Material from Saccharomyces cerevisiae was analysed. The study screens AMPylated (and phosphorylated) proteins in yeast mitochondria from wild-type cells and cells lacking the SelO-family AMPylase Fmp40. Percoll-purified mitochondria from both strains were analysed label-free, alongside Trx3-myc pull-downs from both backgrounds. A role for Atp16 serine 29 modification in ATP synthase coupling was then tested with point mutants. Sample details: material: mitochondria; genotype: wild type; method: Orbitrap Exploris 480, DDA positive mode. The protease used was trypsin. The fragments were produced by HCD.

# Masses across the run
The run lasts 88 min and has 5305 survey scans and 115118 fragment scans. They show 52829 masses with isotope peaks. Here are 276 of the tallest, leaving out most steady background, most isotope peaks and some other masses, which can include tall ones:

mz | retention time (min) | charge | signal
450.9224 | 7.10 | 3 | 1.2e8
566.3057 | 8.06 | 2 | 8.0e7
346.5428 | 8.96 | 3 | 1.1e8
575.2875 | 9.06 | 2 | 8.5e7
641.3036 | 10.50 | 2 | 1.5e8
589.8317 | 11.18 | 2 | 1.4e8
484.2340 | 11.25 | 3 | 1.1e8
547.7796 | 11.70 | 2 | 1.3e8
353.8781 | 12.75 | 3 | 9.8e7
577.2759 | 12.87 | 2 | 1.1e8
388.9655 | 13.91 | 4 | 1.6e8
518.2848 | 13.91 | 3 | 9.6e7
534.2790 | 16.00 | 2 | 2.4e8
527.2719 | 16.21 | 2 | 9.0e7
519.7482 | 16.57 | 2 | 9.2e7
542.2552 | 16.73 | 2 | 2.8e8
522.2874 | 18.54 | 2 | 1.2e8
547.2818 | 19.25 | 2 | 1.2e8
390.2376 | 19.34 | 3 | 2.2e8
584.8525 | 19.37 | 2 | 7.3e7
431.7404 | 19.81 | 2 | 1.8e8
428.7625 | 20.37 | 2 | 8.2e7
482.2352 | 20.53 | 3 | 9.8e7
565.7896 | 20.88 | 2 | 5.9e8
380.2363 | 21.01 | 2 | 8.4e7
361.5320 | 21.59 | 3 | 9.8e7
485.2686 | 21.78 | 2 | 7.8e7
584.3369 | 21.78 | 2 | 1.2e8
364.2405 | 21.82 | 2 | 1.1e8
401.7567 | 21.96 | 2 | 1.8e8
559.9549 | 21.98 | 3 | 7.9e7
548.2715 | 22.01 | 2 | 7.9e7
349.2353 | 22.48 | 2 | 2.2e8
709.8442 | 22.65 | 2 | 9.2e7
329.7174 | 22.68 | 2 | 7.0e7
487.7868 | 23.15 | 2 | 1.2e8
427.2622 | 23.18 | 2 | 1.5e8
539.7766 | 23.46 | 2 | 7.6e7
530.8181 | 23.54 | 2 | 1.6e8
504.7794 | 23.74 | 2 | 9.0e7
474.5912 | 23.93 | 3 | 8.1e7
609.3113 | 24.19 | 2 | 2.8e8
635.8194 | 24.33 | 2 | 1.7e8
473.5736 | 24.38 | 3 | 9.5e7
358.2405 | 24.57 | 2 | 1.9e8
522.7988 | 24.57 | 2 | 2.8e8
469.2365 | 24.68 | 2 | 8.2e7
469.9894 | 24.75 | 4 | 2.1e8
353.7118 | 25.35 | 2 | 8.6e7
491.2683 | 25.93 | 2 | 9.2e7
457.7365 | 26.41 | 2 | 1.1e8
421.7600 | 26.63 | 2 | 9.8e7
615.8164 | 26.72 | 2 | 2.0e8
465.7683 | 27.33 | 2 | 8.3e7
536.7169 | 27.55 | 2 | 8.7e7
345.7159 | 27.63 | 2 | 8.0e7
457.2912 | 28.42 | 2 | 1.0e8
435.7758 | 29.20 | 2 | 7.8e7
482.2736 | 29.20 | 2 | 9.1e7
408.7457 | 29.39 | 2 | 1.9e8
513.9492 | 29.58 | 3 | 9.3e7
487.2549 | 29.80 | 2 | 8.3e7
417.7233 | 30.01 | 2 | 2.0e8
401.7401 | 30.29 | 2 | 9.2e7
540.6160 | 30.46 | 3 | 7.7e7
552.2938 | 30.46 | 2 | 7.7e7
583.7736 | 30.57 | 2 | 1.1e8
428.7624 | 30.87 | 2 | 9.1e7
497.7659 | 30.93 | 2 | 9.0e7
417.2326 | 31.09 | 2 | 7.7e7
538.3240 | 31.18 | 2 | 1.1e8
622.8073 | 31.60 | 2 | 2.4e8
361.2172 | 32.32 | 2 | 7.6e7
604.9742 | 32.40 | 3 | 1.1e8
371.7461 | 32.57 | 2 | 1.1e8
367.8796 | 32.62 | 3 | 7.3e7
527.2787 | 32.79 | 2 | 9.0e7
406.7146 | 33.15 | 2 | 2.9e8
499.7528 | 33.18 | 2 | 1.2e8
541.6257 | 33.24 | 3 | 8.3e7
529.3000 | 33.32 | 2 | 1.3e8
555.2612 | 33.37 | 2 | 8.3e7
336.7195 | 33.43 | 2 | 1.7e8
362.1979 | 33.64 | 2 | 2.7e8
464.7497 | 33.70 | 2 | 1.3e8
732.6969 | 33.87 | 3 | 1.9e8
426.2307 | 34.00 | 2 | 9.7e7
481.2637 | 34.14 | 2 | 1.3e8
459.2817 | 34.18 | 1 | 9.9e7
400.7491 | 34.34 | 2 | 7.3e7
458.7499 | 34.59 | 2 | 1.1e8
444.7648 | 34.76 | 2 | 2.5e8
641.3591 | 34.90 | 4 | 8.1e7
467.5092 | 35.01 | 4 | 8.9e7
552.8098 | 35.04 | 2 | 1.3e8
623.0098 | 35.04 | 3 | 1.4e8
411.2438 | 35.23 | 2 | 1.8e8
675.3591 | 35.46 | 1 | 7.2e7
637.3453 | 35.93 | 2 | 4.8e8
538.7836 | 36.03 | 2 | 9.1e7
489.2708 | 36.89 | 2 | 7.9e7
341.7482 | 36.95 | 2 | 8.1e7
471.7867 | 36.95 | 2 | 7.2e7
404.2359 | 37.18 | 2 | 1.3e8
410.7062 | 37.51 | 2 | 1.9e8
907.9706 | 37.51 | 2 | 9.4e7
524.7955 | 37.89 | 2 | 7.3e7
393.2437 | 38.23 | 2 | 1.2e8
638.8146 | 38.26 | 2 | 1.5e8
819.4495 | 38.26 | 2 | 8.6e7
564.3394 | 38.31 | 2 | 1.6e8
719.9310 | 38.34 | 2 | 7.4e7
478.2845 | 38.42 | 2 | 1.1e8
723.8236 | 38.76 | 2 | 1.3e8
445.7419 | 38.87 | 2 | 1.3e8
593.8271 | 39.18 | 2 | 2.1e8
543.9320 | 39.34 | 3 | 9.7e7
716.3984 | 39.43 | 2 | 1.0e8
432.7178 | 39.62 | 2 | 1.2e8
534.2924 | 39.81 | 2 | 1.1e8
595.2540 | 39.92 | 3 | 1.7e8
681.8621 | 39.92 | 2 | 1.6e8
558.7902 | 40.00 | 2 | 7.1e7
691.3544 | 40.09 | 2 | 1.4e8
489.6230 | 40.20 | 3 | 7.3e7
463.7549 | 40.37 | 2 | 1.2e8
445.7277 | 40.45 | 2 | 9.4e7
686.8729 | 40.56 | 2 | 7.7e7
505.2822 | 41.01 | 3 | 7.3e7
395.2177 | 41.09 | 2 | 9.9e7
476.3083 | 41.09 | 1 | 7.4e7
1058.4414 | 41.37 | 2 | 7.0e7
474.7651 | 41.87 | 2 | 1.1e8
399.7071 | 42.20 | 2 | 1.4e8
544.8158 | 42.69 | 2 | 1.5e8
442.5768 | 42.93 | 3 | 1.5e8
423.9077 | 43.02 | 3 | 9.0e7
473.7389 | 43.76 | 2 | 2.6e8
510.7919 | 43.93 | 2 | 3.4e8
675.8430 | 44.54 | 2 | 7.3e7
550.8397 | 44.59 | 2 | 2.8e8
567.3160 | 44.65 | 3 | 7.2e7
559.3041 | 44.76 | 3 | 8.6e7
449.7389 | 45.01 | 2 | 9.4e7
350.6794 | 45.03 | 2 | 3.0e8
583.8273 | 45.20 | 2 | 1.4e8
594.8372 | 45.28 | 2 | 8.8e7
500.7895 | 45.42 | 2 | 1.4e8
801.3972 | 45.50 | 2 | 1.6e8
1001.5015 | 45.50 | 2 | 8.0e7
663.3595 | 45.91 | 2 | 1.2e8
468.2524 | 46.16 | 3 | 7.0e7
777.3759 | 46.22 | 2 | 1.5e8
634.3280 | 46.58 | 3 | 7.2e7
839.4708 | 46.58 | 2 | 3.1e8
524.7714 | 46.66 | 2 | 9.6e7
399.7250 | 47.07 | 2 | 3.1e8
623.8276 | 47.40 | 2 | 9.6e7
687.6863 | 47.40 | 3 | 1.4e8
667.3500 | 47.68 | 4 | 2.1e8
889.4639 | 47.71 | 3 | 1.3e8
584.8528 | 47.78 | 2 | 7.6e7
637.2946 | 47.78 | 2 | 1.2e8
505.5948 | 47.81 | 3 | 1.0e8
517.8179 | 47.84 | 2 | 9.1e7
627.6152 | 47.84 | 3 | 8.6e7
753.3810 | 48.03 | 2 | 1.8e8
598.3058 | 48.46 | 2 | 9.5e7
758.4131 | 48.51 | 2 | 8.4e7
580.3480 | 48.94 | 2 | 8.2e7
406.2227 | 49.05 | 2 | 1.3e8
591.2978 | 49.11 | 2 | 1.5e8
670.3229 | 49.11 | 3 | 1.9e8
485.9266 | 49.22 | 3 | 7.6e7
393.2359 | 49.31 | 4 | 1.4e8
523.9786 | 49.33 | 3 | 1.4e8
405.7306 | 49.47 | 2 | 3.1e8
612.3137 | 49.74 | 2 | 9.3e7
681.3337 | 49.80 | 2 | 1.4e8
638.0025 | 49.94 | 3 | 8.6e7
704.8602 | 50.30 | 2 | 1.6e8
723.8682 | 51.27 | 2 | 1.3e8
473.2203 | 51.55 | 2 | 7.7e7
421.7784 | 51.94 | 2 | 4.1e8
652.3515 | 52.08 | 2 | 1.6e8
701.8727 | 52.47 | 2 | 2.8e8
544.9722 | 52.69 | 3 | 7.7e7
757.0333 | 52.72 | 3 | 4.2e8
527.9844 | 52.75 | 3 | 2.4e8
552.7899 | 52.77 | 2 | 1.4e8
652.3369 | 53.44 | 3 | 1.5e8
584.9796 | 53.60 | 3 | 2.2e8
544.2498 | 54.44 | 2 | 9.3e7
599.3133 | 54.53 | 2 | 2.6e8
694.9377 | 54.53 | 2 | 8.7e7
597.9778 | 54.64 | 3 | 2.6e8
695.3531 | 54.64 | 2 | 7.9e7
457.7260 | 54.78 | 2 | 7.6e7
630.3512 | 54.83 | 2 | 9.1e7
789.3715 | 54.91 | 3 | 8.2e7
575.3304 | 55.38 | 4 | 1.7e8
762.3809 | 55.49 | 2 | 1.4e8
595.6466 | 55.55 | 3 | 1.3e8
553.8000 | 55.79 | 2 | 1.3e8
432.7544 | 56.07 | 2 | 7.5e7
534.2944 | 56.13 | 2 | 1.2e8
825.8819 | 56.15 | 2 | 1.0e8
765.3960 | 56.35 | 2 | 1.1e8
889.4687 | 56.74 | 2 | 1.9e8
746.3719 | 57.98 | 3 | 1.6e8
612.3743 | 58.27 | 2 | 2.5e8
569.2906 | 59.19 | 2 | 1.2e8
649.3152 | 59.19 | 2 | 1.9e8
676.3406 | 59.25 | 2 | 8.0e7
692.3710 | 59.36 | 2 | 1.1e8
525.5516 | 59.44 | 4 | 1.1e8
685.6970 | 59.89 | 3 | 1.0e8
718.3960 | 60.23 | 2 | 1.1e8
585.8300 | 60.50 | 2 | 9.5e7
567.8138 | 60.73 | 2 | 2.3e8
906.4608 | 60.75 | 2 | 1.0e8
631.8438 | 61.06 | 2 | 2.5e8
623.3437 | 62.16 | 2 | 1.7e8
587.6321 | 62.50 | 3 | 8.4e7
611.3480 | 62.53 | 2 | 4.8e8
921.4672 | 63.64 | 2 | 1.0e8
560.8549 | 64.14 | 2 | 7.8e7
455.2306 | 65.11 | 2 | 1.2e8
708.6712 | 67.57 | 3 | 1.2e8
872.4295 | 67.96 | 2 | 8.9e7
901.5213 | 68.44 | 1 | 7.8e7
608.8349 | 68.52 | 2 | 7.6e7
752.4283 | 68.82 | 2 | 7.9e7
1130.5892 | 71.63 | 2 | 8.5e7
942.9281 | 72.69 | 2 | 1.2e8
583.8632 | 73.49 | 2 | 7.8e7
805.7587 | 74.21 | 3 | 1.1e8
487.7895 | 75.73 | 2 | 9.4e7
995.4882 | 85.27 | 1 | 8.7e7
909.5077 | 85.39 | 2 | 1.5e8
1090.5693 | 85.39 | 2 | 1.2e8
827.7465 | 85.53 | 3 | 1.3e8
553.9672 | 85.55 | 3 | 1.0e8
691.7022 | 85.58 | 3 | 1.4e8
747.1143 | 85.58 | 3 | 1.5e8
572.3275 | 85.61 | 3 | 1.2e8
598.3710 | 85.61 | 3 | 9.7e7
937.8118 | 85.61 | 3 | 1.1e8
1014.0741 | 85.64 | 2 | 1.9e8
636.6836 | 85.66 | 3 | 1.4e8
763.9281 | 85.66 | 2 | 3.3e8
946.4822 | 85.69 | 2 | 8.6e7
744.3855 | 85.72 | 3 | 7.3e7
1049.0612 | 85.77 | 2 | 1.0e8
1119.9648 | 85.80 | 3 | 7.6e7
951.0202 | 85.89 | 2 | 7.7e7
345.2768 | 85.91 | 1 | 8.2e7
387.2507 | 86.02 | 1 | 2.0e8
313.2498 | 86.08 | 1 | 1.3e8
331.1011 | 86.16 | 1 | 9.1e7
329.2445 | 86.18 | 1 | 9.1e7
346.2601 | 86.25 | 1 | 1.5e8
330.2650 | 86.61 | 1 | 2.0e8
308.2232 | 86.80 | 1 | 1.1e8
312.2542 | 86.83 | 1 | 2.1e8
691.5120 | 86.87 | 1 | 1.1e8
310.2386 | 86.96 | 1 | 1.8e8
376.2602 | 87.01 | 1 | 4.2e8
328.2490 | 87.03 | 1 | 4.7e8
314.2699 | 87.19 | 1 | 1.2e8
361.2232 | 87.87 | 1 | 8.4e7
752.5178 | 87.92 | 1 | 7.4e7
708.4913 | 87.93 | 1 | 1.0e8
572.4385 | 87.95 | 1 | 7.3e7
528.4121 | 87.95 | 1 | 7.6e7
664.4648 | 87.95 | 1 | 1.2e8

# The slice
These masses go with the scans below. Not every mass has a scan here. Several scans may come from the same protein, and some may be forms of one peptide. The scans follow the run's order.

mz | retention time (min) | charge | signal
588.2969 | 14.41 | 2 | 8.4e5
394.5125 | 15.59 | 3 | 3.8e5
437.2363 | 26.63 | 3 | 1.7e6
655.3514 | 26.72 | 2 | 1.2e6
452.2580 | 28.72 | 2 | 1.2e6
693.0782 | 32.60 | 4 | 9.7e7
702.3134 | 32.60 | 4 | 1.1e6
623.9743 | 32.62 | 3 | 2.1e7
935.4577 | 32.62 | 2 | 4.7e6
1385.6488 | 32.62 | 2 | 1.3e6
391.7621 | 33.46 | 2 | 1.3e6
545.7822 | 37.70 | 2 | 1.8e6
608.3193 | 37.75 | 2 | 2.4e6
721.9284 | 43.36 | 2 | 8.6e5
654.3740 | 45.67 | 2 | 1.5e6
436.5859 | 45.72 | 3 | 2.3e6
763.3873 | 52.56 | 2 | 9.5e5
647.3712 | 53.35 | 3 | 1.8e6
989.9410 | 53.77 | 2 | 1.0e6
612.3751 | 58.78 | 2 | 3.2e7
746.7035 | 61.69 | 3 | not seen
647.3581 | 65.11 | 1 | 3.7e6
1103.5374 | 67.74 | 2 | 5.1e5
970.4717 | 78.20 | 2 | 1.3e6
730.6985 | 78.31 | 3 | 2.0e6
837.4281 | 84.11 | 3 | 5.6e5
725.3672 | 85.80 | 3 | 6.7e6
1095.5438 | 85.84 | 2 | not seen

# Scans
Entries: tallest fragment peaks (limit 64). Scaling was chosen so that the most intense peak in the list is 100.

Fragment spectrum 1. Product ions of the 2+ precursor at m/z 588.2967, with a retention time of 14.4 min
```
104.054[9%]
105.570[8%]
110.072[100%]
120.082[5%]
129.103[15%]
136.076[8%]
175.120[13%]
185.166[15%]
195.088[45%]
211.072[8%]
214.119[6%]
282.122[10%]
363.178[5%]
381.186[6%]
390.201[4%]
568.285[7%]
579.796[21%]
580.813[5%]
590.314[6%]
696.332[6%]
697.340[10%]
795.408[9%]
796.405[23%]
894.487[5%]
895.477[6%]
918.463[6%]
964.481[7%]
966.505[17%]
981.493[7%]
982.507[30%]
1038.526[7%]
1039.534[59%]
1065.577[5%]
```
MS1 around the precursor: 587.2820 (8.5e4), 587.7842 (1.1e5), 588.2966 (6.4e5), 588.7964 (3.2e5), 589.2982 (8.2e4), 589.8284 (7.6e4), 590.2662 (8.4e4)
Leading candidate: HGSVVETGSFR (confidence 99%)
From: ATP-dependent permease MDL1, mitochondrial (MDL1, P33310)
Ions assigned: y1 at 175.120, y6 at 696.332, y7 at 795.408, y9 at 981.493, y10 at 1038.526, b2 at 195.088, b3 at 282.122, b4 at 381.186, y9-17 at 964.481, b4-18 at 363.178, immonium H at 110.072, immonium F at 120.082

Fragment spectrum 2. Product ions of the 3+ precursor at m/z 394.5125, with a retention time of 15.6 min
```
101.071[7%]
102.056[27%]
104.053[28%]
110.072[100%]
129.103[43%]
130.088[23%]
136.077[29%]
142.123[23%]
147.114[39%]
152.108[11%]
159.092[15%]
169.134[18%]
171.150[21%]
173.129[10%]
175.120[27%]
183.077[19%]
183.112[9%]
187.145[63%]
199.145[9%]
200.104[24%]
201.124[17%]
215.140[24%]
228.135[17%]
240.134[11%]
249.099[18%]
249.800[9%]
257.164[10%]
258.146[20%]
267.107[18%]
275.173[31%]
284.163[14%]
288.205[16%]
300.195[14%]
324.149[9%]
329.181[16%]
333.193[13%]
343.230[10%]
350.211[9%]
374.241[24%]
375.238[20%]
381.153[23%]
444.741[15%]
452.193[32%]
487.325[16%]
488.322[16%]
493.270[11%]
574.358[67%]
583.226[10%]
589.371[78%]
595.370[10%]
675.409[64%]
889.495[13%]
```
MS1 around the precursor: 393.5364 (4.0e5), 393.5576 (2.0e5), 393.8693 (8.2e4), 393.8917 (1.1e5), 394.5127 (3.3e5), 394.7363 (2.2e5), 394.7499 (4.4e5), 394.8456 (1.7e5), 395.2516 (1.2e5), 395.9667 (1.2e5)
Leading candidate: [+42.0106]-SHNAMEHWK (confidence 99%)
From: HSP70 co-chaperone SNL1 (SNL1, P40548)
Ions assigned: y1 at 147.114, y2 at 333.193, b2 at 267.107, b3 at 381.153, b4 at 452.193, b5 at 583.226, y1-18 at 129.103, y1-17 at 130.088, b2-18 at 249.099, a1 at 102.056, immonium M at 104.053, immonium H at 110.072, immonium W at 159.092

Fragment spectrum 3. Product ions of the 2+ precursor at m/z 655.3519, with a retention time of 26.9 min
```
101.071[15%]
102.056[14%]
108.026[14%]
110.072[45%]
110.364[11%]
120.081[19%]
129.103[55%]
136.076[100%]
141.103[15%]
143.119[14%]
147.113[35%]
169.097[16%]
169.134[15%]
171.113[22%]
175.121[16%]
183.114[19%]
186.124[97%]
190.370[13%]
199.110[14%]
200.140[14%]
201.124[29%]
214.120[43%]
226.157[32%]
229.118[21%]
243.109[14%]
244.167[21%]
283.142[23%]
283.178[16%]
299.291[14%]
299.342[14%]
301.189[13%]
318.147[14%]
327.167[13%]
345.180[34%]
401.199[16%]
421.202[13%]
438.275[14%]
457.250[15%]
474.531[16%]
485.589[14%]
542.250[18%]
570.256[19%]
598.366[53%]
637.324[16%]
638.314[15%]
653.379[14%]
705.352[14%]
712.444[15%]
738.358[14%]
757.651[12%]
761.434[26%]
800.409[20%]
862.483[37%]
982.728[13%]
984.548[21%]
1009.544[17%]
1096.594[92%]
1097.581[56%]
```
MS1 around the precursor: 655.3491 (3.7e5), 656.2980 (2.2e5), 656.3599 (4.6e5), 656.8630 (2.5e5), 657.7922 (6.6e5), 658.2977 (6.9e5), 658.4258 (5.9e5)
Leading candidate: NVSFTYPTRPK (confidence 99%)
From: ATP-dependent permease MDL1, mitochondrial (MDL1, P33310)
Ions assigned: y1 at 147.113, y2 at 244.167, y5 at 598.366, y6 at 761.434, y7 at 862.483, y8 at 1009.544, y9 at 1096.594, b2 at 214.120, y1-18 at 129.103, y2-18 at 226.157, b3-18 at 283.142, a2 at 186.124, immonium F at 120.081, immonium Y at 136.076

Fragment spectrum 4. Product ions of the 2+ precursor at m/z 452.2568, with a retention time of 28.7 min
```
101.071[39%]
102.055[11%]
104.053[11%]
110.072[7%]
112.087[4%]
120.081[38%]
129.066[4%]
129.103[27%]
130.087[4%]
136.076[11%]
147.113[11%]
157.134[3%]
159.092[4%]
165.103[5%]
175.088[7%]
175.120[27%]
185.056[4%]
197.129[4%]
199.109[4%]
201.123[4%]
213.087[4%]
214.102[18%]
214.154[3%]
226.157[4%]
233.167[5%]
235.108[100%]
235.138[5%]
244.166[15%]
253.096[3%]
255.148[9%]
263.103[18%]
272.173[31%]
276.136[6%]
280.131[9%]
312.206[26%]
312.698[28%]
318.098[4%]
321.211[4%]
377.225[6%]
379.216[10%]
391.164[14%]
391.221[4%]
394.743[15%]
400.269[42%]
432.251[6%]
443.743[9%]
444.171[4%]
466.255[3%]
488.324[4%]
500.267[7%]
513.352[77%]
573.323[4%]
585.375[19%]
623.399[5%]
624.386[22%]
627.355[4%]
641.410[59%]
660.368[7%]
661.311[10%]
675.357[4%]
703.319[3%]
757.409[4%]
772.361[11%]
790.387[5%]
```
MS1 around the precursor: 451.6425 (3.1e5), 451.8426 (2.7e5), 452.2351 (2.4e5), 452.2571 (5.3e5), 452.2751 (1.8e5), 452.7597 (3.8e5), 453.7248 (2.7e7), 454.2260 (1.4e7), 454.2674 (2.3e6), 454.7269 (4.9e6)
Leading candidate: DFQIKPR (confidence 99%)
From: Probable electron transfer flavoprotein subunit beta (CIR1, P42940)
Ions assigned: y1 at 175.120, y2 at 272.173, y3 at 400.269, y4 at 513.352, y5 at 641.410, y5(2+) at 321.211, y6(2+) at 394.743, b2 at 263.103, b3 at 391.164, y2-17 at 255.148, y5-17 at 624.386, y5-17(2+) at 312.698, a2 at 235.108, precursor-17(2+) at 443.743, int. KP at 226.157, int. FQ at 276.136, immonium Q at 101.071, immonium R-17 at 112.087, immonium F at 120.081

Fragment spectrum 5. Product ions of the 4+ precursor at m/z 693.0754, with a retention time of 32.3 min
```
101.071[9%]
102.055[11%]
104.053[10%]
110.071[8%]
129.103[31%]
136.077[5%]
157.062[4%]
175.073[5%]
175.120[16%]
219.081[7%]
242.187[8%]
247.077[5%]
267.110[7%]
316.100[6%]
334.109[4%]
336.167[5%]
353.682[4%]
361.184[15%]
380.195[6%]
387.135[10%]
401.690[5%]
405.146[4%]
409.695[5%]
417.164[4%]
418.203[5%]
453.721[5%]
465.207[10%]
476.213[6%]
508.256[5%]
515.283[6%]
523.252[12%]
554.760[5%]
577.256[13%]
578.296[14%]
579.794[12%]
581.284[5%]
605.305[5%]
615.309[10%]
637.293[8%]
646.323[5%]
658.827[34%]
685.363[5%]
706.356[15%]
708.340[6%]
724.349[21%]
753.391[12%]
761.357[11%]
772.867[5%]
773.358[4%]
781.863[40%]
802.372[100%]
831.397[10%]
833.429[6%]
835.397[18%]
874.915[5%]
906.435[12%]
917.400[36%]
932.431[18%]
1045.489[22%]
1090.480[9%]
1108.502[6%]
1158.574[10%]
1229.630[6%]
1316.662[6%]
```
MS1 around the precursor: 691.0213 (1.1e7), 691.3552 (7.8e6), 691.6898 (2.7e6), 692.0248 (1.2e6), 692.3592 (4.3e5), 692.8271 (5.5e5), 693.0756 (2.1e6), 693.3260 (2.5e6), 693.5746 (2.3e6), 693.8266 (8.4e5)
Leading candidate: TPHEIQEAN[+0.9840]SVDMSALKDPQTDADR (confidence 98%)
From: Cytochrome b-c1 complex subunit Rieske, mitochondrial (RIP1, P08067)
Ions assigned: y1 at 175.120, y3 at 361.184, y4 at 476.213, y5 at 577.256, y7 at 802.372, y7(2+) at 401.690, y8 at 917.400, y9 at 1045.489, y9(2+) at 523.252, y10 at 1158.574, y10(2+) at 579.794, y11 at 1229.630, y11(2+) at 615.309, y12 at 1316.662, y12(2+) at 658.827, y13(2+) at 724.349, y14(2+) at 781.863, y15(2+) at 831.397, y16(2+) at 874.915, y17(2+) at 932.431, b3 at 336.167, b4 at 465.207, b5 at 578.296, b6 at 706.356, b6(2+) at 353.682, b7 at 835.397, b7(2+) at 418.203, b8 at 906.435, b8(2+) at 453.721, b10 at 1108.502, y14-18(2+) at 772.867, y14-17(2+) at 773.358, b7-17(2+) at 409.695, b10-18 at 1090.480, int. MS at 219.081, int. LK at 242.187, int. DM at 247.077, int. HE at 267.110, int. DMS-18 at 316.100, int. DMS at 334.109, int. HEI at 380.195, int. DMSA at 405.146, int. N[+0.9840]SVD at 417.164, int. HEIQ at 508.256, int. PHEIQ at 605.305, immonium Q at 101.071, immonium E at 102.055, immonium M at 104.053, immonium H at 110.071

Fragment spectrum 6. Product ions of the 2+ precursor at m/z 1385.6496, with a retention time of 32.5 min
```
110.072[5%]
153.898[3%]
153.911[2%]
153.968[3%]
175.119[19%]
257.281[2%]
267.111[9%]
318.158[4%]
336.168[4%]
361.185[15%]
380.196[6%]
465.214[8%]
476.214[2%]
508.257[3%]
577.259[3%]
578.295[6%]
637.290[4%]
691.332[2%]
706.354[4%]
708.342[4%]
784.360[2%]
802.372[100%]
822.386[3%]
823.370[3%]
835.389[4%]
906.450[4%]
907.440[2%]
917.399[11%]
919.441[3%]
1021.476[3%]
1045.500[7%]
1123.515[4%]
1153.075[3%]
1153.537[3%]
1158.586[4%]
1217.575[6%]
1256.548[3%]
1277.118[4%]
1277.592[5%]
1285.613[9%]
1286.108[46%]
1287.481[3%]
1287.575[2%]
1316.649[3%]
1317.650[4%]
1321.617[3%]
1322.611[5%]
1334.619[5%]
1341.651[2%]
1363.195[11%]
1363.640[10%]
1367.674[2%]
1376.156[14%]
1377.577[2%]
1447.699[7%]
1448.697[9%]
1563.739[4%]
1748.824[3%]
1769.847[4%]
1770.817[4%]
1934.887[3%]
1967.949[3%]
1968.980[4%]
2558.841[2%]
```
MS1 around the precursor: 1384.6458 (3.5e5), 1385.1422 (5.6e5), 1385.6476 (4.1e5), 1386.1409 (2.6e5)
Leading candidate: TPHEIQEAN[+0.9840]SVDMSALKDPQTDADR isolated at M+1 (confidence 90%)
From: Cytochrome b-c1 complex subunit Rieske, mitochondrial (RIP1, P08067)
Ions assigned: y1 at 175.119, y3 at 361.185, y4 at 476.214, y5 at 577.259, y7 at 802.372, y8 at 917.399, y9 at 1045.500, y10 at 1158.586, y12 at 1316.649, y13 at 1447.699, y16 at 1748.824, y18 at 1934.887, y22(2+) at 1217.575, y23(2+) at 1286.108, y24(2+) at 1334.619, b3 at 336.168, b4 at 465.214, b5 at 578.295, b6 at 706.354, b7 at 835.389, b8 at 906.450, b9 at 1021.476, b12 at 1322.611, b18 at 1967.949, y7-18 at 784.360, y15-18(2+) at 822.386, y23-17(2+) at 1277.592, b3-18 at 318.158, precursor-18(2+) at 1376.156, int. HE at 267.111, int. HEI at 380.196, int. HEIQ at 508.257, immonium H at 110.072, y12 isotope at 1317.650, y13 isotope at 1448.697

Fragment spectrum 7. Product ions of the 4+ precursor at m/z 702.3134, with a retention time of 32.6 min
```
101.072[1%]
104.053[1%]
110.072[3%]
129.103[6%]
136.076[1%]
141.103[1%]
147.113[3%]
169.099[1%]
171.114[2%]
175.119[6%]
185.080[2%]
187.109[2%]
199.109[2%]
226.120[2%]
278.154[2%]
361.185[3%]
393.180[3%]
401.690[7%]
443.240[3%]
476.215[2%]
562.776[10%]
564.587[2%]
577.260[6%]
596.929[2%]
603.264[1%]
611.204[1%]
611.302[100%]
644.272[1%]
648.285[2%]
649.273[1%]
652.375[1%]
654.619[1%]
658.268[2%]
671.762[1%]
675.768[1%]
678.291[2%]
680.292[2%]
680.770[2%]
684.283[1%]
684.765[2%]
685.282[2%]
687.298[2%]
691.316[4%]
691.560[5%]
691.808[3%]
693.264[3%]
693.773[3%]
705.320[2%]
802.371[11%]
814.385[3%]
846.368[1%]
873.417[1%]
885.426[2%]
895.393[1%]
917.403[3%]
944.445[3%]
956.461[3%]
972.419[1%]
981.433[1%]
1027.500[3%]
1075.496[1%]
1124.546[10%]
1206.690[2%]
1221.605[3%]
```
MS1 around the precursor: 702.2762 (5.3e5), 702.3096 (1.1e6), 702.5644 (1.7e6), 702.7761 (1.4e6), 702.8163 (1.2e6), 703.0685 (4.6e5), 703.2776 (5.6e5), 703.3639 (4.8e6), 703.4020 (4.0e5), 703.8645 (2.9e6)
Leading candidate: TPHEIQEANSVDMSALKDPQTDADR and a calcium ion in place of two protons (+37.947 Da), position not fixed by the fragments (confidence 40%); or something unlisted (confidence 60%)
From: Cytochrome b-c1 complex subunit Rieske, mitochondrial (RIP1, P08067), if the peptide is right
Ions assigned: y1 at 175.119, y3 at 361.185, y4 at 476.215, y5 at 577.260, y6 at 705.320, y7 at 802.371, y7(2+) at 401.690, y8 at 917.403, b2 at 199.109, y7-17(2+) at 393.180, b12-17(2+) at 671.762, a2 at 171.114, immonium Q at 101.072, immonium M at 104.053, immonium H at 110.072

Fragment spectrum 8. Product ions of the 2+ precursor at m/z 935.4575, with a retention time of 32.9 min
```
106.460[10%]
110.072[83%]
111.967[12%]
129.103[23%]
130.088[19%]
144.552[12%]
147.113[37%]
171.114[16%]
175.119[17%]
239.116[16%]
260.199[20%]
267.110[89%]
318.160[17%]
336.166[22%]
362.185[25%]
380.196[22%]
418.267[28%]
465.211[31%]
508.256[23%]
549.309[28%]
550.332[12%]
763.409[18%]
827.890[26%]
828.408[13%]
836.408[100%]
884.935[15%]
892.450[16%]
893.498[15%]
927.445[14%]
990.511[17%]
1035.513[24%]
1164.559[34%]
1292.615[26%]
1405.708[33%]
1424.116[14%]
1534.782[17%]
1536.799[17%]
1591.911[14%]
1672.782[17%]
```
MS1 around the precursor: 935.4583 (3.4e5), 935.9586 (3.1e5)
Leading candidate: TPHEIQEANSVDMSALK (confidence 99%)
From: Cytochrome b-c1 complex subunit Rieske, mitochondrial (RIP1, P08067)
Ions assigned: y1 at 147.113, y2 at 260.199, y4 at 418.267, y5 at 549.309, y7 at 763.409, y10 at 1035.513, y11 at 1164.559, y12 at 1292.615, y13 at 1405.708, y15(2+) at 836.408, y16(2+) at 884.935, b3 at 336.166, b4 at 465.211, y1-18 at 129.103, y1-17 at 130.088, y15-17(2+) at 827.890, b3-18 at 318.160, a2 at 171.114, int. HE-28 at 239.116, int. HE at 267.110, int. HEI-18 at 362.185, int. HEI at 380.196, int. HEIQ at 508.256, immonium H at 110.072

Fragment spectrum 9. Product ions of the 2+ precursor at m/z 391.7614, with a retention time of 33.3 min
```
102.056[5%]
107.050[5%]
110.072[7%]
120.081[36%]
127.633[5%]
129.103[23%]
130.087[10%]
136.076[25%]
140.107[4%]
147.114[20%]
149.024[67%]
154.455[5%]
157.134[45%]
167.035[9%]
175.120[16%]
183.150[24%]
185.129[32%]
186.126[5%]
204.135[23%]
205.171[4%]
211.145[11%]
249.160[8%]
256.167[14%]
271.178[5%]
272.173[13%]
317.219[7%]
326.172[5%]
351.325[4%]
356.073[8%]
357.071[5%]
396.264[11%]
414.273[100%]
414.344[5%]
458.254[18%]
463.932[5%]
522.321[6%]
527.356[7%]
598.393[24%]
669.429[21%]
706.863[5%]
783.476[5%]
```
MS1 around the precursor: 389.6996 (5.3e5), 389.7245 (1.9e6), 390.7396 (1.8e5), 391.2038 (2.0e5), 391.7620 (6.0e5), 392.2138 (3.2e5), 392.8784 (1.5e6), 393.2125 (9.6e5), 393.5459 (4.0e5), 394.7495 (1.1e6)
Leading candidate: LAAIPLGK (confidence 99%)
From: Cytochrome b-c1 complex subunit Rieske, mitochondrial (RIP1, P08067)
Ions assigned: y1 at 147.114, y2 at 204.135, y3 at 317.219, y4 at 414.273, y5 at 527.356, y6 at 598.393, y7 at 669.429, b2 at 185.129, b3 at 256.167, y1-18 at 129.103, y1-17 at 130.087, y2-18 at 186.126, y4-18 at 396.264, a2 at 157.134, int. IP-28 at 183.150, int. IP at 211.145

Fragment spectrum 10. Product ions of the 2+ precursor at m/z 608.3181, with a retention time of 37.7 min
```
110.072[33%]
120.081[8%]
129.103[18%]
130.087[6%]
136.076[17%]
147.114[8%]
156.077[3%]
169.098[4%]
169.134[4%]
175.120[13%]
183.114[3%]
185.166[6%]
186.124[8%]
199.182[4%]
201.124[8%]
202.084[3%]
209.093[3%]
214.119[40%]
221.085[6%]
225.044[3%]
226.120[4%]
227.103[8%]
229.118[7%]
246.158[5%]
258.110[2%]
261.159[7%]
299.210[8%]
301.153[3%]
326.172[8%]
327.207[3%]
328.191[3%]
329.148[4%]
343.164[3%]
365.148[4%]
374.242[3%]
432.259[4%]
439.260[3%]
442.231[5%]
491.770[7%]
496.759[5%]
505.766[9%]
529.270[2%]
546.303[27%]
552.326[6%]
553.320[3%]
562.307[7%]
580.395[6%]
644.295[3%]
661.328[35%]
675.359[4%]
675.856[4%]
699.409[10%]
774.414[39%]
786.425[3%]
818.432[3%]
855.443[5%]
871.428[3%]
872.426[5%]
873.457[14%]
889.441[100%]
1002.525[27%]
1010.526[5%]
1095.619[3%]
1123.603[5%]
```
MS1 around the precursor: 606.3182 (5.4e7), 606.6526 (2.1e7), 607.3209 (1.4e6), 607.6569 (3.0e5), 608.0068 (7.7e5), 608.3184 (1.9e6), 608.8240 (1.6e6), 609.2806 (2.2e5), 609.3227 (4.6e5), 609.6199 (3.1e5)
Leading candidate: GGVIDLDNSVAR (confidence 90%)
From: ATP-dependent permease MDL1, mitochondrial (MDL1, P33310)
Ions assigned: y1 at 175.120, y2 at 246.158, y4 at 432.259, y5 at 546.303, y6 at 661.328, y7 at 774.414, y8 at 889.441, y9 at 1002.525, b3 at 214.119, b4 at 327.207, b5 at 442.231, b9 at 871.428, y5-17 at 529.270, a3 at 186.124, a4 at 299.210, int. ID-28 at 201.124, int. NS at 202.084, int. ID at 229.118, int. NSV at 301.153, int. VID at 328.191, int. LDN at 343.164

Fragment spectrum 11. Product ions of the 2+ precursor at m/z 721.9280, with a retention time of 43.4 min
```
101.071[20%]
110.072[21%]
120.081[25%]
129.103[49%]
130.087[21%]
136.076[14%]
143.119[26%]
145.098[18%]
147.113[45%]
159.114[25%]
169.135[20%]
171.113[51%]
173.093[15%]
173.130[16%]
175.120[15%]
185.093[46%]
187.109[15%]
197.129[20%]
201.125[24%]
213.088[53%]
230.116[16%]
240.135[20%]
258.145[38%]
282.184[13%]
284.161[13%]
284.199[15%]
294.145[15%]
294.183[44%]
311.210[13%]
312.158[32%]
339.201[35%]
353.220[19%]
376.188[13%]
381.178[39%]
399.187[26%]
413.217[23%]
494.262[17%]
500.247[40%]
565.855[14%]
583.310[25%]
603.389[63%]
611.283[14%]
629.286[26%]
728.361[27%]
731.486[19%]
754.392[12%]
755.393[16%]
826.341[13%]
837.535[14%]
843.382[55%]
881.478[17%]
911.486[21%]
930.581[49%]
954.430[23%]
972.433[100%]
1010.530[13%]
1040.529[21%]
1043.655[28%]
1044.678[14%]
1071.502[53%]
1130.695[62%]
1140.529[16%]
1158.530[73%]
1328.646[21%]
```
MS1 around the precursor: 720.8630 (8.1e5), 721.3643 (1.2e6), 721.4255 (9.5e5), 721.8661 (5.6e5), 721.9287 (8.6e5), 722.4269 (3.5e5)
Leading candidate: DPVSLAQKPIVFK isolated at M+1 (confidence 99%)
From: ATP-dependent permease MDL1, mitochondrial (MDL1, P33310)
Ions assigned: y1 at 147.113, y2 at 294.183, y5 at 603.389, y6 at 731.486, y8 at 930.581, y9 at 1043.655, y10 at 1130.695, y10(2+) at 565.855, b2 at 213.088, b3 at 312.158, b4 at 399.187, b6 at 583.310, y1-18 at 129.103, y1-17 at 130.087, b3-18 at 294.145, b4-18 at 381.178, b5-18 at 494.262, a2 at 185.093, a3 at 284.161, immonium Q at 101.071, immonium F at 120.081

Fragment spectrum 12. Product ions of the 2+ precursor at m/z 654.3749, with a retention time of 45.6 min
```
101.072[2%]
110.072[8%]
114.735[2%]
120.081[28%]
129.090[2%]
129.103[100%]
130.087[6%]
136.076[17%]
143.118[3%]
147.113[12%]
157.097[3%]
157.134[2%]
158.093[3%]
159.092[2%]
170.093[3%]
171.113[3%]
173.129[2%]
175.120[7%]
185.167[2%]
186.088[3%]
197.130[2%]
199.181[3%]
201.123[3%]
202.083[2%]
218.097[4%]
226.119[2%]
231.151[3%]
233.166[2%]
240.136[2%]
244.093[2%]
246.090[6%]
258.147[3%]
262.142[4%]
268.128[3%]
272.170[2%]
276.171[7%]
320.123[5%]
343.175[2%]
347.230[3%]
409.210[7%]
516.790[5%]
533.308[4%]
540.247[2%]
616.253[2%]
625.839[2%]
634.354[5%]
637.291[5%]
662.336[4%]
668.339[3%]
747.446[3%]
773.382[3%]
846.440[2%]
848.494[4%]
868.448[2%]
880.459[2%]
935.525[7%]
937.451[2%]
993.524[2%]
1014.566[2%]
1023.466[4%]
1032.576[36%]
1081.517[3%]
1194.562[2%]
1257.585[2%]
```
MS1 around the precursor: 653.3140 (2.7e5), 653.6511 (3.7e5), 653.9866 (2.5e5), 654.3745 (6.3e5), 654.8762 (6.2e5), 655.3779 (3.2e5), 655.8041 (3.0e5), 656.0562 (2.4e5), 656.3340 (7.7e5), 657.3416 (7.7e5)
Leading candidate: FKPSTLTWSIK (confidence 99%)
From: Respiratory supercomplex factor 2, mitochondrial (RCF2, P53721)
Ions assigned: y1 at 147.113, y3 at 347.230, y4 at 533.308, y5 at 634.354, y6 at 747.446, y7 at 848.494, y8 at 935.525, y9 at 1032.576, y9(2+) at 516.790, b2 at 276.171, y1-18 at 129.103, y1-17 at 130.087, y9-18 at 1014.566, immonium F at 120.081, immonium W at 159.092

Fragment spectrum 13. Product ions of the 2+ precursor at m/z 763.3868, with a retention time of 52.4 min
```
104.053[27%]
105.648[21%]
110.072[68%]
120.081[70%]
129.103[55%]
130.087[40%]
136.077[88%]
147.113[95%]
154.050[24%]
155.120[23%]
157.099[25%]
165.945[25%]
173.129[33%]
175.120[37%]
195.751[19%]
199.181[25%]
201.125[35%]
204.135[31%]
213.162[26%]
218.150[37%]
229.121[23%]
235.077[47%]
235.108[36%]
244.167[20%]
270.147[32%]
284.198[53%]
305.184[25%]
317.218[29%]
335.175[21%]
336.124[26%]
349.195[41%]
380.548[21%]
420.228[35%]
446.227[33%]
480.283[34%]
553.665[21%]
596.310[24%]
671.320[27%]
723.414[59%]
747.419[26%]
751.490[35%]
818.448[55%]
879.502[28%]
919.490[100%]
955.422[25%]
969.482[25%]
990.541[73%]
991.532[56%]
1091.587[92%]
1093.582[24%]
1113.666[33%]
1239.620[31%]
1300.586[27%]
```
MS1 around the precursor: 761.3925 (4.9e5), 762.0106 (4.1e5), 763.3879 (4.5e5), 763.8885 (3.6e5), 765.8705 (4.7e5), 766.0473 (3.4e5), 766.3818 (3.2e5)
Leading candidate: ISSM[+15.9949]TATADVLAMAK (confidence 99%)
From: Cytochrome b-c1 complex subunit Rieske, mitochondrial (RIP1, P08067)
Ions assigned: y1 at 147.113, y2 at 218.150, y3 at 349.195, y4 at 420.228, y7 at 747.419, y8 at 818.448, y9 at 919.490, y10 at 990.541, y11 at 1091.587, b2 at 201.125, y1-18 at 129.103, y1-17 at 130.087, b3-18 at 270.147, a2 at 173.129, int. VLA at 284.198, int. SM[+15.9949]T at 336.124, immonium M at 104.053

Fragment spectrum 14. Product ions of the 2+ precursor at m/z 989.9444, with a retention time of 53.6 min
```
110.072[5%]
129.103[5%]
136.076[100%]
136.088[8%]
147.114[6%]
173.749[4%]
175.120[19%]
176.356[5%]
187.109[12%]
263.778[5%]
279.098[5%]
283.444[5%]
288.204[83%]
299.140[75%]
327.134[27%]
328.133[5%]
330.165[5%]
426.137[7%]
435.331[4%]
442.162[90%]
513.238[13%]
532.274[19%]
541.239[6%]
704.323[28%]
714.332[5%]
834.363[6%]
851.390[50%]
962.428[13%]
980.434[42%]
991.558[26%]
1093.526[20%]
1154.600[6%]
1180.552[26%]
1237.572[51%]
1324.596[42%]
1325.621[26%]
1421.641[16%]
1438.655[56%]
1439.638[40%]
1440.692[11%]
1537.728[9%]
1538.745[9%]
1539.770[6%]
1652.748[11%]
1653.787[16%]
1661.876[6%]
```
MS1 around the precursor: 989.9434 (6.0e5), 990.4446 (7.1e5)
Leading candidate: YYDVNSGSIEFGDEDIR (confidence 99%)
From: ATP-dependent permease MDL1, mitochondrial (MDL1, P33310)
Ions assigned: y1 at 175.120, y2 at 288.204, y4 at 532.274, y6 at 704.323, y7 at 851.390, y8 at 980.434, y9 at 1093.526, y10 at 1180.552, y11 at 1237.572, y12 at 1324.596, y13 at 1438.655, y14 at 1537.728, y15 at 1652.748, b2 at 327.134, b3 at 442.162, y7-17 at 834.363, y8-18 at 962.428, a2 at 299.140, int. YD at 279.098, int. SIE at 330.165, immonium Y at 136.076

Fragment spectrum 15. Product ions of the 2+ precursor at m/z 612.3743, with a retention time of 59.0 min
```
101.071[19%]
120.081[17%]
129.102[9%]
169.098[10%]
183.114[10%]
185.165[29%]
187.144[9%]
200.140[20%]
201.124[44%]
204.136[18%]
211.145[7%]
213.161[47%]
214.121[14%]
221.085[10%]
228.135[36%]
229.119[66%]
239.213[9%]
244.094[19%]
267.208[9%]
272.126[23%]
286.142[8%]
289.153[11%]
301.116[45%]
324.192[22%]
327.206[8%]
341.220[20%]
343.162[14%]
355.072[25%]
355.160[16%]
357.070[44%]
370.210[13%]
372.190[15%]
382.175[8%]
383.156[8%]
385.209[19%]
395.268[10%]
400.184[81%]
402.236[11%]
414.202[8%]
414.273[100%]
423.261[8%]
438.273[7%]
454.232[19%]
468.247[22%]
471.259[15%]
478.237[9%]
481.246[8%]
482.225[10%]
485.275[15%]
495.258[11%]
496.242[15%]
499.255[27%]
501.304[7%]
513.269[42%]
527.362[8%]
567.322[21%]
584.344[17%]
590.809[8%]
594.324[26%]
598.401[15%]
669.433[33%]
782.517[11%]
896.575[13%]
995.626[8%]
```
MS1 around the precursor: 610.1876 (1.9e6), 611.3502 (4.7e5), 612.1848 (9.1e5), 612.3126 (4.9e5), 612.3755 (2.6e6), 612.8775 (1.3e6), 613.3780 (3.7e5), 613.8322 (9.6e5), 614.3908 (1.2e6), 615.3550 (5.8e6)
Compared with scan 9, this peptide measures about 441.23 Da heavier. Shared peaks include that scan's y2, y4, y5, y6 and y7.
Leading candidate: VEVNLAAIPLGK (confidence 99%)
From: Cytochrome b-c1 complex subunit Rieske, mitochondrial (RIP1, P08067)
Ions assigned: y2 at 204.136, y4 at 414.273, y5 at 527.362, y6 at 598.401, y7 at 669.433, y8 at 782.517, y10 at 995.626, b2 at 229.119, y1-18 at 129.102, a2 at 201.124, int. VNL at 327.206, int. EVN at 343.162, int. NLAA at 370.210, int. AIPL at 395.268

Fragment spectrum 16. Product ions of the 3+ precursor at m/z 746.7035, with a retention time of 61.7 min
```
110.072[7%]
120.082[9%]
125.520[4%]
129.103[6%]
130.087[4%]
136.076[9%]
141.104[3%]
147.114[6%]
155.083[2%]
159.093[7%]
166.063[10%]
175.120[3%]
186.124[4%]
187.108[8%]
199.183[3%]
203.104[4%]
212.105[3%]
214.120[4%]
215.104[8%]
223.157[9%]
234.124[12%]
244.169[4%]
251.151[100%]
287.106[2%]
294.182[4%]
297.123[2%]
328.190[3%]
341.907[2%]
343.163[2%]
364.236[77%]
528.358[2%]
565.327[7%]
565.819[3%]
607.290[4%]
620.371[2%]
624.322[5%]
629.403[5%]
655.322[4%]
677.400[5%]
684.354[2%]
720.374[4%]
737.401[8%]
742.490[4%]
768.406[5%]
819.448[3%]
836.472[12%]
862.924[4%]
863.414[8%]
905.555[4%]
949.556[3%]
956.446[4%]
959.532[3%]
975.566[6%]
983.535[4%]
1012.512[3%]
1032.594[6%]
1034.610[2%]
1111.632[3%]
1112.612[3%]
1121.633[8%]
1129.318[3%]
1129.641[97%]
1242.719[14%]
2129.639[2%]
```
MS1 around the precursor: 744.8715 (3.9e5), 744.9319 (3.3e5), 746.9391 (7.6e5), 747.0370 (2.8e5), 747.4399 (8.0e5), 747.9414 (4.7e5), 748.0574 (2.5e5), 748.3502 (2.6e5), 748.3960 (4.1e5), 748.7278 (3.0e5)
Leading candidate: no reliable match

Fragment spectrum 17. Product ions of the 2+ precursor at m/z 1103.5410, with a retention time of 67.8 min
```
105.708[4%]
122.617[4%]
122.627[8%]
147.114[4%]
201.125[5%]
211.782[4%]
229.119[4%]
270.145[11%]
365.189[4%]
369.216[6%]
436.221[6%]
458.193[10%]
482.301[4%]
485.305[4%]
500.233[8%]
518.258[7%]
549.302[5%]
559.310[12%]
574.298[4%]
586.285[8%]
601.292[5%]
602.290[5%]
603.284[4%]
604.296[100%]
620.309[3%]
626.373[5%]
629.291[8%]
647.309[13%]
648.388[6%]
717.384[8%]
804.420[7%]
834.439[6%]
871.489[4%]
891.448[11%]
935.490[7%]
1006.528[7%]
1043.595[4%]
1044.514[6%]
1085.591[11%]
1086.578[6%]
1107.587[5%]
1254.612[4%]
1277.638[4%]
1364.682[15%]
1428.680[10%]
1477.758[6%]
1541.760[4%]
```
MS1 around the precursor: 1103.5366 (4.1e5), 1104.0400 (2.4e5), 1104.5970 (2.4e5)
Leading candidate: STVETFISSM[+15.9949]TATADVLAM[+15.9949]AK (confidence 99%)
From: Cytochrome b-c1 complex subunit Rieske, mitochondrial (RIP1, P08067)
Ions assigned: y1 at 147.114, y3 at 365.189, y4 at 436.221, y5 at 549.302, y8 at 834.439, y9 at 935.490, y10 at 1006.528, y11 at 1107.587, y12 at 1254.612, y14 at 1428.680, y15 at 1541.760, y2-17 at 201.125, y9-64 at 871.489, y13-64 at 1277.638, y14-64 at 1364.682, y15-64 at 1477.758, b3-18 at 270.145, b5-18 at 500.233, b6-18 at 647.309

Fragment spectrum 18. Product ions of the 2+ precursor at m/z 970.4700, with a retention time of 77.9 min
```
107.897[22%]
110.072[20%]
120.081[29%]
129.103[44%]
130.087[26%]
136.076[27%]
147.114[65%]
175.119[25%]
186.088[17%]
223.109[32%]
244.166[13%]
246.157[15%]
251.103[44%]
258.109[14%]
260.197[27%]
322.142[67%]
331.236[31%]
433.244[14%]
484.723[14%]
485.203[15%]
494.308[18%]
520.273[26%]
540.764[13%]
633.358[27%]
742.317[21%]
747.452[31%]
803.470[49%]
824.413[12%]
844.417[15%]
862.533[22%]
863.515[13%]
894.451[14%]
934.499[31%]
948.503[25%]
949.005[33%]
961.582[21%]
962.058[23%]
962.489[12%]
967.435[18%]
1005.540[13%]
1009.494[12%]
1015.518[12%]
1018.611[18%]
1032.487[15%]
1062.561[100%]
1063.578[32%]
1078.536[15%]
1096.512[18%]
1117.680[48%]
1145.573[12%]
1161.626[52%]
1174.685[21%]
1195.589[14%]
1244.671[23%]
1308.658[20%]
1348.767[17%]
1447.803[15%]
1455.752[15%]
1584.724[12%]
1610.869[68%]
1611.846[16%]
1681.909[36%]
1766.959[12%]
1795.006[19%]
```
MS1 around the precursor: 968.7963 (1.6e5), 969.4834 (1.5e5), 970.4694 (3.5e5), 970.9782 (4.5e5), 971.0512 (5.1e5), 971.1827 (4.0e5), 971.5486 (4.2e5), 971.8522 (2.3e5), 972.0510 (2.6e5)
Leading candidate: SYAYFM[+15.9949]VGAMGLLSSAGAK (confidence 99%)
From: Cytochrome b-c1 complex subunit Rieske, mitochondrial (RIP1, P08067)
Ions assigned: y1 at 147.114, y5 at 433.244, y6 at 520.273, y7 at 633.358, y9 at 803.470, y10 at 934.499, y11 at 1005.540, y12 at 1062.561, y13 at 1161.626, y14 at 1308.658, y15 at 1455.752, b2 at 251.103, b3 at 322.142, b4 at 485.203, y1-18 at 129.103, y1-17 at 130.087, y14-64 at 1244.671, a2 at 223.109, immonium F at 120.081, immonium Y at 136.076

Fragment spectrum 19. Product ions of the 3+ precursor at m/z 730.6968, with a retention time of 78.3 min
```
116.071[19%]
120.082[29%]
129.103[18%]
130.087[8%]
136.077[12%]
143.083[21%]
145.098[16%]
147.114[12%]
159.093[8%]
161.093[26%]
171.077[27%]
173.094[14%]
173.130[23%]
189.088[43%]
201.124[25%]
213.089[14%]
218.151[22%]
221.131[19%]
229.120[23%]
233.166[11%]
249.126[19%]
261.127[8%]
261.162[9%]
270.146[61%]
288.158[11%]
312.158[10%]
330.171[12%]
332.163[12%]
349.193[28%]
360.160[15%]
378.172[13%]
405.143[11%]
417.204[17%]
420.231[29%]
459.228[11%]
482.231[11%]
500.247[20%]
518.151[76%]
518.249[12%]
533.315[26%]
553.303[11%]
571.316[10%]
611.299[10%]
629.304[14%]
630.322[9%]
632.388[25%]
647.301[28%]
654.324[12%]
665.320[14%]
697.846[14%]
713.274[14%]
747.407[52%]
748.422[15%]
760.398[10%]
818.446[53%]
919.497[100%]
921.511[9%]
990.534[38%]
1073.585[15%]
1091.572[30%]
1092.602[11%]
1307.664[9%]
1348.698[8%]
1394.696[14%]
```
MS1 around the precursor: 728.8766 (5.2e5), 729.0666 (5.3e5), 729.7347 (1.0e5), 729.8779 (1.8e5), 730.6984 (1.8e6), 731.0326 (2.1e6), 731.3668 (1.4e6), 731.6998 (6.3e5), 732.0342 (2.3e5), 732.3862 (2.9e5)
Compared with scan 17, this peptide measures about 16.00 Da lighter. Recurring here: scan 17's y1. Moved by the same mass: that scan's y3 to 349.193, y4 to 420.231, y5 to 533.315, y8 to 818.446, y9 to 919.497.
Leading candidate: STVETFISSM[+15.9949]TATADVLAMAK (confidence 99%)
From: Cytochrome b-c1 complex subunit Rieske, mitochondrial (RIP1, P08067)
Ions assigned: y1 at 147.114, y2 at 218.151, y3 at 349.193, y4 at 420.231, y5 at 533.315, y6 at 632.388, y7 at 747.407, y8 at 818.446, y9 at 919.497, y10 at 990.534, y11 at 1091.572, b2 at 189.088, b3 at 288.158, b4 at 417.204, b5 at 518.249, b6 at 665.320, y1-18 at 129.103, y1-17 at 130.087, y2-17 at 201.124, y3-17 at 332.163, y11-18 at 1073.585, y12-17(2+) at 611.299, y13-18(2+) at 654.324, y14-18 at 1394.696, y14-18(2+) at 697.846, b2-18 at 171.077, b3-18 at 270.146, b5-18 at 500.247, b6-18 at 647.301, b7-18 at 760.398, a2 at 161.093, int. TA-28 at 145.098, int. TA at 173.094, int. TF-28 at 221.131, int. VE at 229.120, int. FI-28 at 233.166, int. TF at 249.126, int. FI at 261.162, int. TVE-18 at 312.158, int. TVE at 330.171, int. ETF-18 at 360.160, int. ETF at 378.172, immonium F at 120.082

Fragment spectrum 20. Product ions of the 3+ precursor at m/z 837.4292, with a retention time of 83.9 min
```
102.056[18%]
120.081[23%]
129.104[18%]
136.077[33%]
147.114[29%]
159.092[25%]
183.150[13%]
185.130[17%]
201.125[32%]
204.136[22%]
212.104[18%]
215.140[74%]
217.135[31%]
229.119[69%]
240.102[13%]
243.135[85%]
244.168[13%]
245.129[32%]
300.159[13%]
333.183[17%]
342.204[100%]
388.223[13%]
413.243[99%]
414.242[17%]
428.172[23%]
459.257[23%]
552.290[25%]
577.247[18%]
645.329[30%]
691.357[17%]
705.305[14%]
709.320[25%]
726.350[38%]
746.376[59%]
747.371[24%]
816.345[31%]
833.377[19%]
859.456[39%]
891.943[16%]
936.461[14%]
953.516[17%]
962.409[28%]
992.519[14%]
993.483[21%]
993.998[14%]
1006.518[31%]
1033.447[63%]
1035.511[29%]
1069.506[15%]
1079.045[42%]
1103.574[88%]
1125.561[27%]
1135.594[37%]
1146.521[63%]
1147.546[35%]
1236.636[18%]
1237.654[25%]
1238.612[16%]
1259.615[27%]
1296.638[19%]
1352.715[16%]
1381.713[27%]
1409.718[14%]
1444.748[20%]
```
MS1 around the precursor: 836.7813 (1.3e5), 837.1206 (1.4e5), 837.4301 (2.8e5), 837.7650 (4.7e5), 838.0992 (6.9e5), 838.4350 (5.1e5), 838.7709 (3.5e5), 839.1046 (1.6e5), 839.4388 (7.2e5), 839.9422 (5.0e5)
Leading candidate: DLIAIPNSELNALLAEQQDEEGK (confidence 99%)
From: ATP-dependent permease MDL1, mitochondrial (MDL1, P33310)
Ions assigned: y1 at 147.114, y2 at 204.136, y3 at 333.183, y5 at 577.247, y6 at 705.305, y7 at 833.377, y8 at 962.409, y9 at 1033.447, y10 at 1146.521, y11 at 1259.615, b2 at 229.119, b3 at 342.204, b4 at 413.243, y1-18 at 129.104, y7-17 at 816.345, b9-17 at 936.461, a2 at 201.125, immonium E at 102.056

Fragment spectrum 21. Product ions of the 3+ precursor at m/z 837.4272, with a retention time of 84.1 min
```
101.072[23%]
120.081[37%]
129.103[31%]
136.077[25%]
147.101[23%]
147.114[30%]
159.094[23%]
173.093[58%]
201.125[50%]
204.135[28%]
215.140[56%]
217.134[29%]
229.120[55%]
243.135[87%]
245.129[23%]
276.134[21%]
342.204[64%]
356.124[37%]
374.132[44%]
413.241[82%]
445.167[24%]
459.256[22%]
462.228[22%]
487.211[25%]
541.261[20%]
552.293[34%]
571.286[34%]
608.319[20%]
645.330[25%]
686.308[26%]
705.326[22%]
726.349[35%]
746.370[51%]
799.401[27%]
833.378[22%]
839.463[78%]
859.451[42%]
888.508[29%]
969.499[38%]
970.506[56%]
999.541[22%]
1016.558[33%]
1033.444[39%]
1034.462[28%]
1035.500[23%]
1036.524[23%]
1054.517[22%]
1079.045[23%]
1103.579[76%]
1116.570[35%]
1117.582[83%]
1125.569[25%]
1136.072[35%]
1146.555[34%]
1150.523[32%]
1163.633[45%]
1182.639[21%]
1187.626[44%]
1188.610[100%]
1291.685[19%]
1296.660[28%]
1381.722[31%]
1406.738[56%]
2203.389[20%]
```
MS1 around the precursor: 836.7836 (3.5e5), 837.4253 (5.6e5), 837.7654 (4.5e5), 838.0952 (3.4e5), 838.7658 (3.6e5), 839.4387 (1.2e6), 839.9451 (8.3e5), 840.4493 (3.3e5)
Same precursor as scan 20 and at about the same time. Recurring here: scan 20's b2, b3, b4, y1, y2, y7 and y9.
Leading candidate: DLIAIPNSELNALLAEQQDEEGK (confidence 90%)
From: ATP-dependent permease MDL1, mitochondrial (MDL1, P33310)
Ions assigned: y1 at 147.114, y2 at 204.135, y4 at 462.228, y7 at 833.378, y9 at 1033.444, y10 at 1146.555, b2 at 229.120, b3 at 342.204, b4 at 413.241, y1-18 at 129.103, a2 at 201.125, immonium Q at 101.072

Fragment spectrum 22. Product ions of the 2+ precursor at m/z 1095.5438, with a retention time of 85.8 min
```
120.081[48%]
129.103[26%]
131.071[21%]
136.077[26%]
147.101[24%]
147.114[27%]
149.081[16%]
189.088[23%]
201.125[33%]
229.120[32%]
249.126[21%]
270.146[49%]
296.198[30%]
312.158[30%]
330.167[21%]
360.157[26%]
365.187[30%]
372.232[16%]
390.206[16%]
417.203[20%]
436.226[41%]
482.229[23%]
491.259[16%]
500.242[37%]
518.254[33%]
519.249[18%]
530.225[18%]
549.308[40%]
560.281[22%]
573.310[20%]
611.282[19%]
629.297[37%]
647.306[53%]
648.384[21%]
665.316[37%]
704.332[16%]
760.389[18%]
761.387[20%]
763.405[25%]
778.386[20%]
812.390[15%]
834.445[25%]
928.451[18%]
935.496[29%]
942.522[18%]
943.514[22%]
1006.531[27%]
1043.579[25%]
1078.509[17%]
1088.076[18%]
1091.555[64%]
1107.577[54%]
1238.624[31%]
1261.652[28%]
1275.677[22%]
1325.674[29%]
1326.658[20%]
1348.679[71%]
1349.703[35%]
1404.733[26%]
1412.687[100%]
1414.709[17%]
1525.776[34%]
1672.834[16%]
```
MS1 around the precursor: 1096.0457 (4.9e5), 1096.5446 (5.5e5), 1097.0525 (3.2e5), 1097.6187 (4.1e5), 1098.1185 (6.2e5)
Same neutral mass as scan 19, at another charge, but 8 min later. A modification may sit on another residue here, which would move the fragments between the two sites. Shared peaks include that scan's b2, b4, b5, b6 and y1.
Leading candidate: STVETFISSMTATADVLAM[+15.9949]AK (confidence 99%)
From: Cytochrome b-c1 complex subunit Rieske, mitochondrial (RIP1, P08067)
Ions assigned: y1 at 147.114, y3 at 365.187, y4 at 436.226, y5 at 549.308, y6 at 648.384, y7 at 763.405, y8 at 834.445, y9 at 935.496, y10 at 1006.531, y11 at 1107.577, y12 at 1238.624, y13 at 1325.674, y14 at 1412.687, y15 at 1525.776, y16 at 1672.834, b2 at 189.088, b4 at 417.203, b5 at 518.254, b6 at 665.316, y1-18 at 129.103, y2-17 at 201.125, y11-64 at 1043.579, y13-64 at 1261.652, y14-64 at 1348.679, b3-18 at 270.146, b5-18 at 500.242, b6-18 at 647.306, b7-18 at 760.389, int. VE at 229.120, int. TF at 249.126, int. TVE-18 at 312.158, int. TVE at 330.167, immonium F at 120.081

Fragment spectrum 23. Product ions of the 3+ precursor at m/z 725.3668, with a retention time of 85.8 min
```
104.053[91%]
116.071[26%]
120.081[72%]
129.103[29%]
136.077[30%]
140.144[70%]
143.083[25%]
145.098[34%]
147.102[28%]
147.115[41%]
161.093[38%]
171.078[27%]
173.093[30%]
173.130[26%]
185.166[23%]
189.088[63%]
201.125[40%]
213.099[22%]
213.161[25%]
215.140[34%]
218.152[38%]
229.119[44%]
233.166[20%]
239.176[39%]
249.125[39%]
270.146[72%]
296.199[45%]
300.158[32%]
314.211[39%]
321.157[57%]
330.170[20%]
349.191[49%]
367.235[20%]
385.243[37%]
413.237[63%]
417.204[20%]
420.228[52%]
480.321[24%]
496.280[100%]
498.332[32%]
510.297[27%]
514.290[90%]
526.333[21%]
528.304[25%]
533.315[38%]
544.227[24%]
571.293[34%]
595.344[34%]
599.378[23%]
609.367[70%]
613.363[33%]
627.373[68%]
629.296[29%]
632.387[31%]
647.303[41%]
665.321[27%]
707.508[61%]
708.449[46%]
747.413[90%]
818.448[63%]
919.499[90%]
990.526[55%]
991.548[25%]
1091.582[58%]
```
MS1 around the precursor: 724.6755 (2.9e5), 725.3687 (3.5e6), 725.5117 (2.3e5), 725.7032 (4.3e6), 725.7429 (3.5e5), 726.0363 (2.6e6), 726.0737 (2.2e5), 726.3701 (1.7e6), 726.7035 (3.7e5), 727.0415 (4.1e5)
Relative to scan 19, this peptide measures about 15.99 Da lighter. The peaks in common include scan 19's y4, y5, y6, y7, y8, y9, y10 and y11.
Leading candidate: STVETFISSMTATADVLAMAK (confidence 99%)
From: Cytochrome b-c1 complex subunit Rieske, mitochondrial (RIP1, P08067)
Ions assigned: y1 at 147.115, y2 at 218.152, y3 at 349.191, y4 at 420.228, y5 at 533.315, y6 at 632.387, y7 at 747.413, y8 at 818.448, y9 at 919.499, y10 at 990.526, y11 at 1091.582, b2 at 189.088, b4 at 417.204, b6 at 665.321, y1-18 at 129.103, y2-17 at 201.125, b2-18 at 171.078, b3-18 at 270.146, b6-18 at 647.303, a2 at 161.093, int. TA-28 at 145.098, int. TA at 173.093, int. VL-28 at 185.166, int. VL at 213.161, int. VE at 229.119, int. TF at 249.125, int. TVE at 330.170, immonium M at 104.053, immonium F at 120.081

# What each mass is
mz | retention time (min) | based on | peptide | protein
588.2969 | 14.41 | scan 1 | HGSVVETGSFR | MDL1
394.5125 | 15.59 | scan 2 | [+42.0106]-SHNAMEHWK | SNL1
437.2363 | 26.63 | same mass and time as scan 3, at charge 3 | NVSFTYPTRPK | MDL1
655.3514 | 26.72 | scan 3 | NVSFTYPTRPK | MDL1
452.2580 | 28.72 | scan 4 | DFQIKPR | CIR1
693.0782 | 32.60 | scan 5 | TPHEIQEAN[+0.9840]SVDMSALKDPQTDADR | RIP1
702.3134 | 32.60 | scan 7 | TPHEIQEANSVDMSALKDPQTDADR with a calcium ion in place of two protons (+37.947 Da) (unlocalised) (only a guess) | RIP1, if the peptide is right
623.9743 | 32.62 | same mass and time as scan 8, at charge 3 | TPHEIQEANSVDMSALK | RIP1
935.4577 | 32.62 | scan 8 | TPHEIQEANSVDMSALK | RIP1
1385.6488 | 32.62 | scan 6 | TPHEIQEAN[+0.9840]SVDMSALKDPQTDADR isolated at M+1 | RIP1
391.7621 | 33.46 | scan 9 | LAAIPLGK | RIP1
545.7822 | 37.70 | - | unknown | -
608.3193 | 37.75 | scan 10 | GGVIDLDNSVAR | MDL1
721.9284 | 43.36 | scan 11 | DPVSLAQKPIVFK isolated at M+1 | MDL1
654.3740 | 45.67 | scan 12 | FKPSTLTWSIK | RCF2
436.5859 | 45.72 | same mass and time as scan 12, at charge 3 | FKPSTLTWSIK | RCF2
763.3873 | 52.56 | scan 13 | ISSM[+15.9949]TATADVLAMAK | RIP1
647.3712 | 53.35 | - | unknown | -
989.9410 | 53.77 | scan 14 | YYDVNSGSIEFGDEDIR | MDL1
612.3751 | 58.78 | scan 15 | VEVNLAAIPLGK | RIP1
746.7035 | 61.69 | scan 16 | unknown | -
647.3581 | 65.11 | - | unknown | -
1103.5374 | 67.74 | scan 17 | STVETFISSM[+15.9949]TATADVLAM[+15.9949]AK | RIP1
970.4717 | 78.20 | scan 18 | SYAYFM[+15.9949]VGAMGLLSSAGAK | RIP1
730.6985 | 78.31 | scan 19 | STVETFISSM[+15.9949]TATADVLAMAK | RIP1
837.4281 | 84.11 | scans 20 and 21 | DLIAIPNSELNALLAEQQDEEGK | MDL1
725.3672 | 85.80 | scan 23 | STVETFISSMTATADVLAMAK | RIP1
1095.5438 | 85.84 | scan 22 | STVETFISSMTATADVLAM[+15.9949]AK | RIP1

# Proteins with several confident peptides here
- Scans 1, 3, 10, 11, 14, 20 and 21: 6 peptides of ATP-dependent permease MDL1, mitochondrial (MDL1, P33310). These scans cover residues 423-446, 483-499 and 648-693 of its 695 residues.
- Scans 5, 6, 8, 9, 13, 15, 17, 18, 19, 22 and 23: 7 peptides of Cytochrome b-c1 complex subunit Rieske, mitochondrial (RIP1, P08067). These scans cover residues 54-105 and 122-146 of its 215 residues. Scan 7 may belong here too.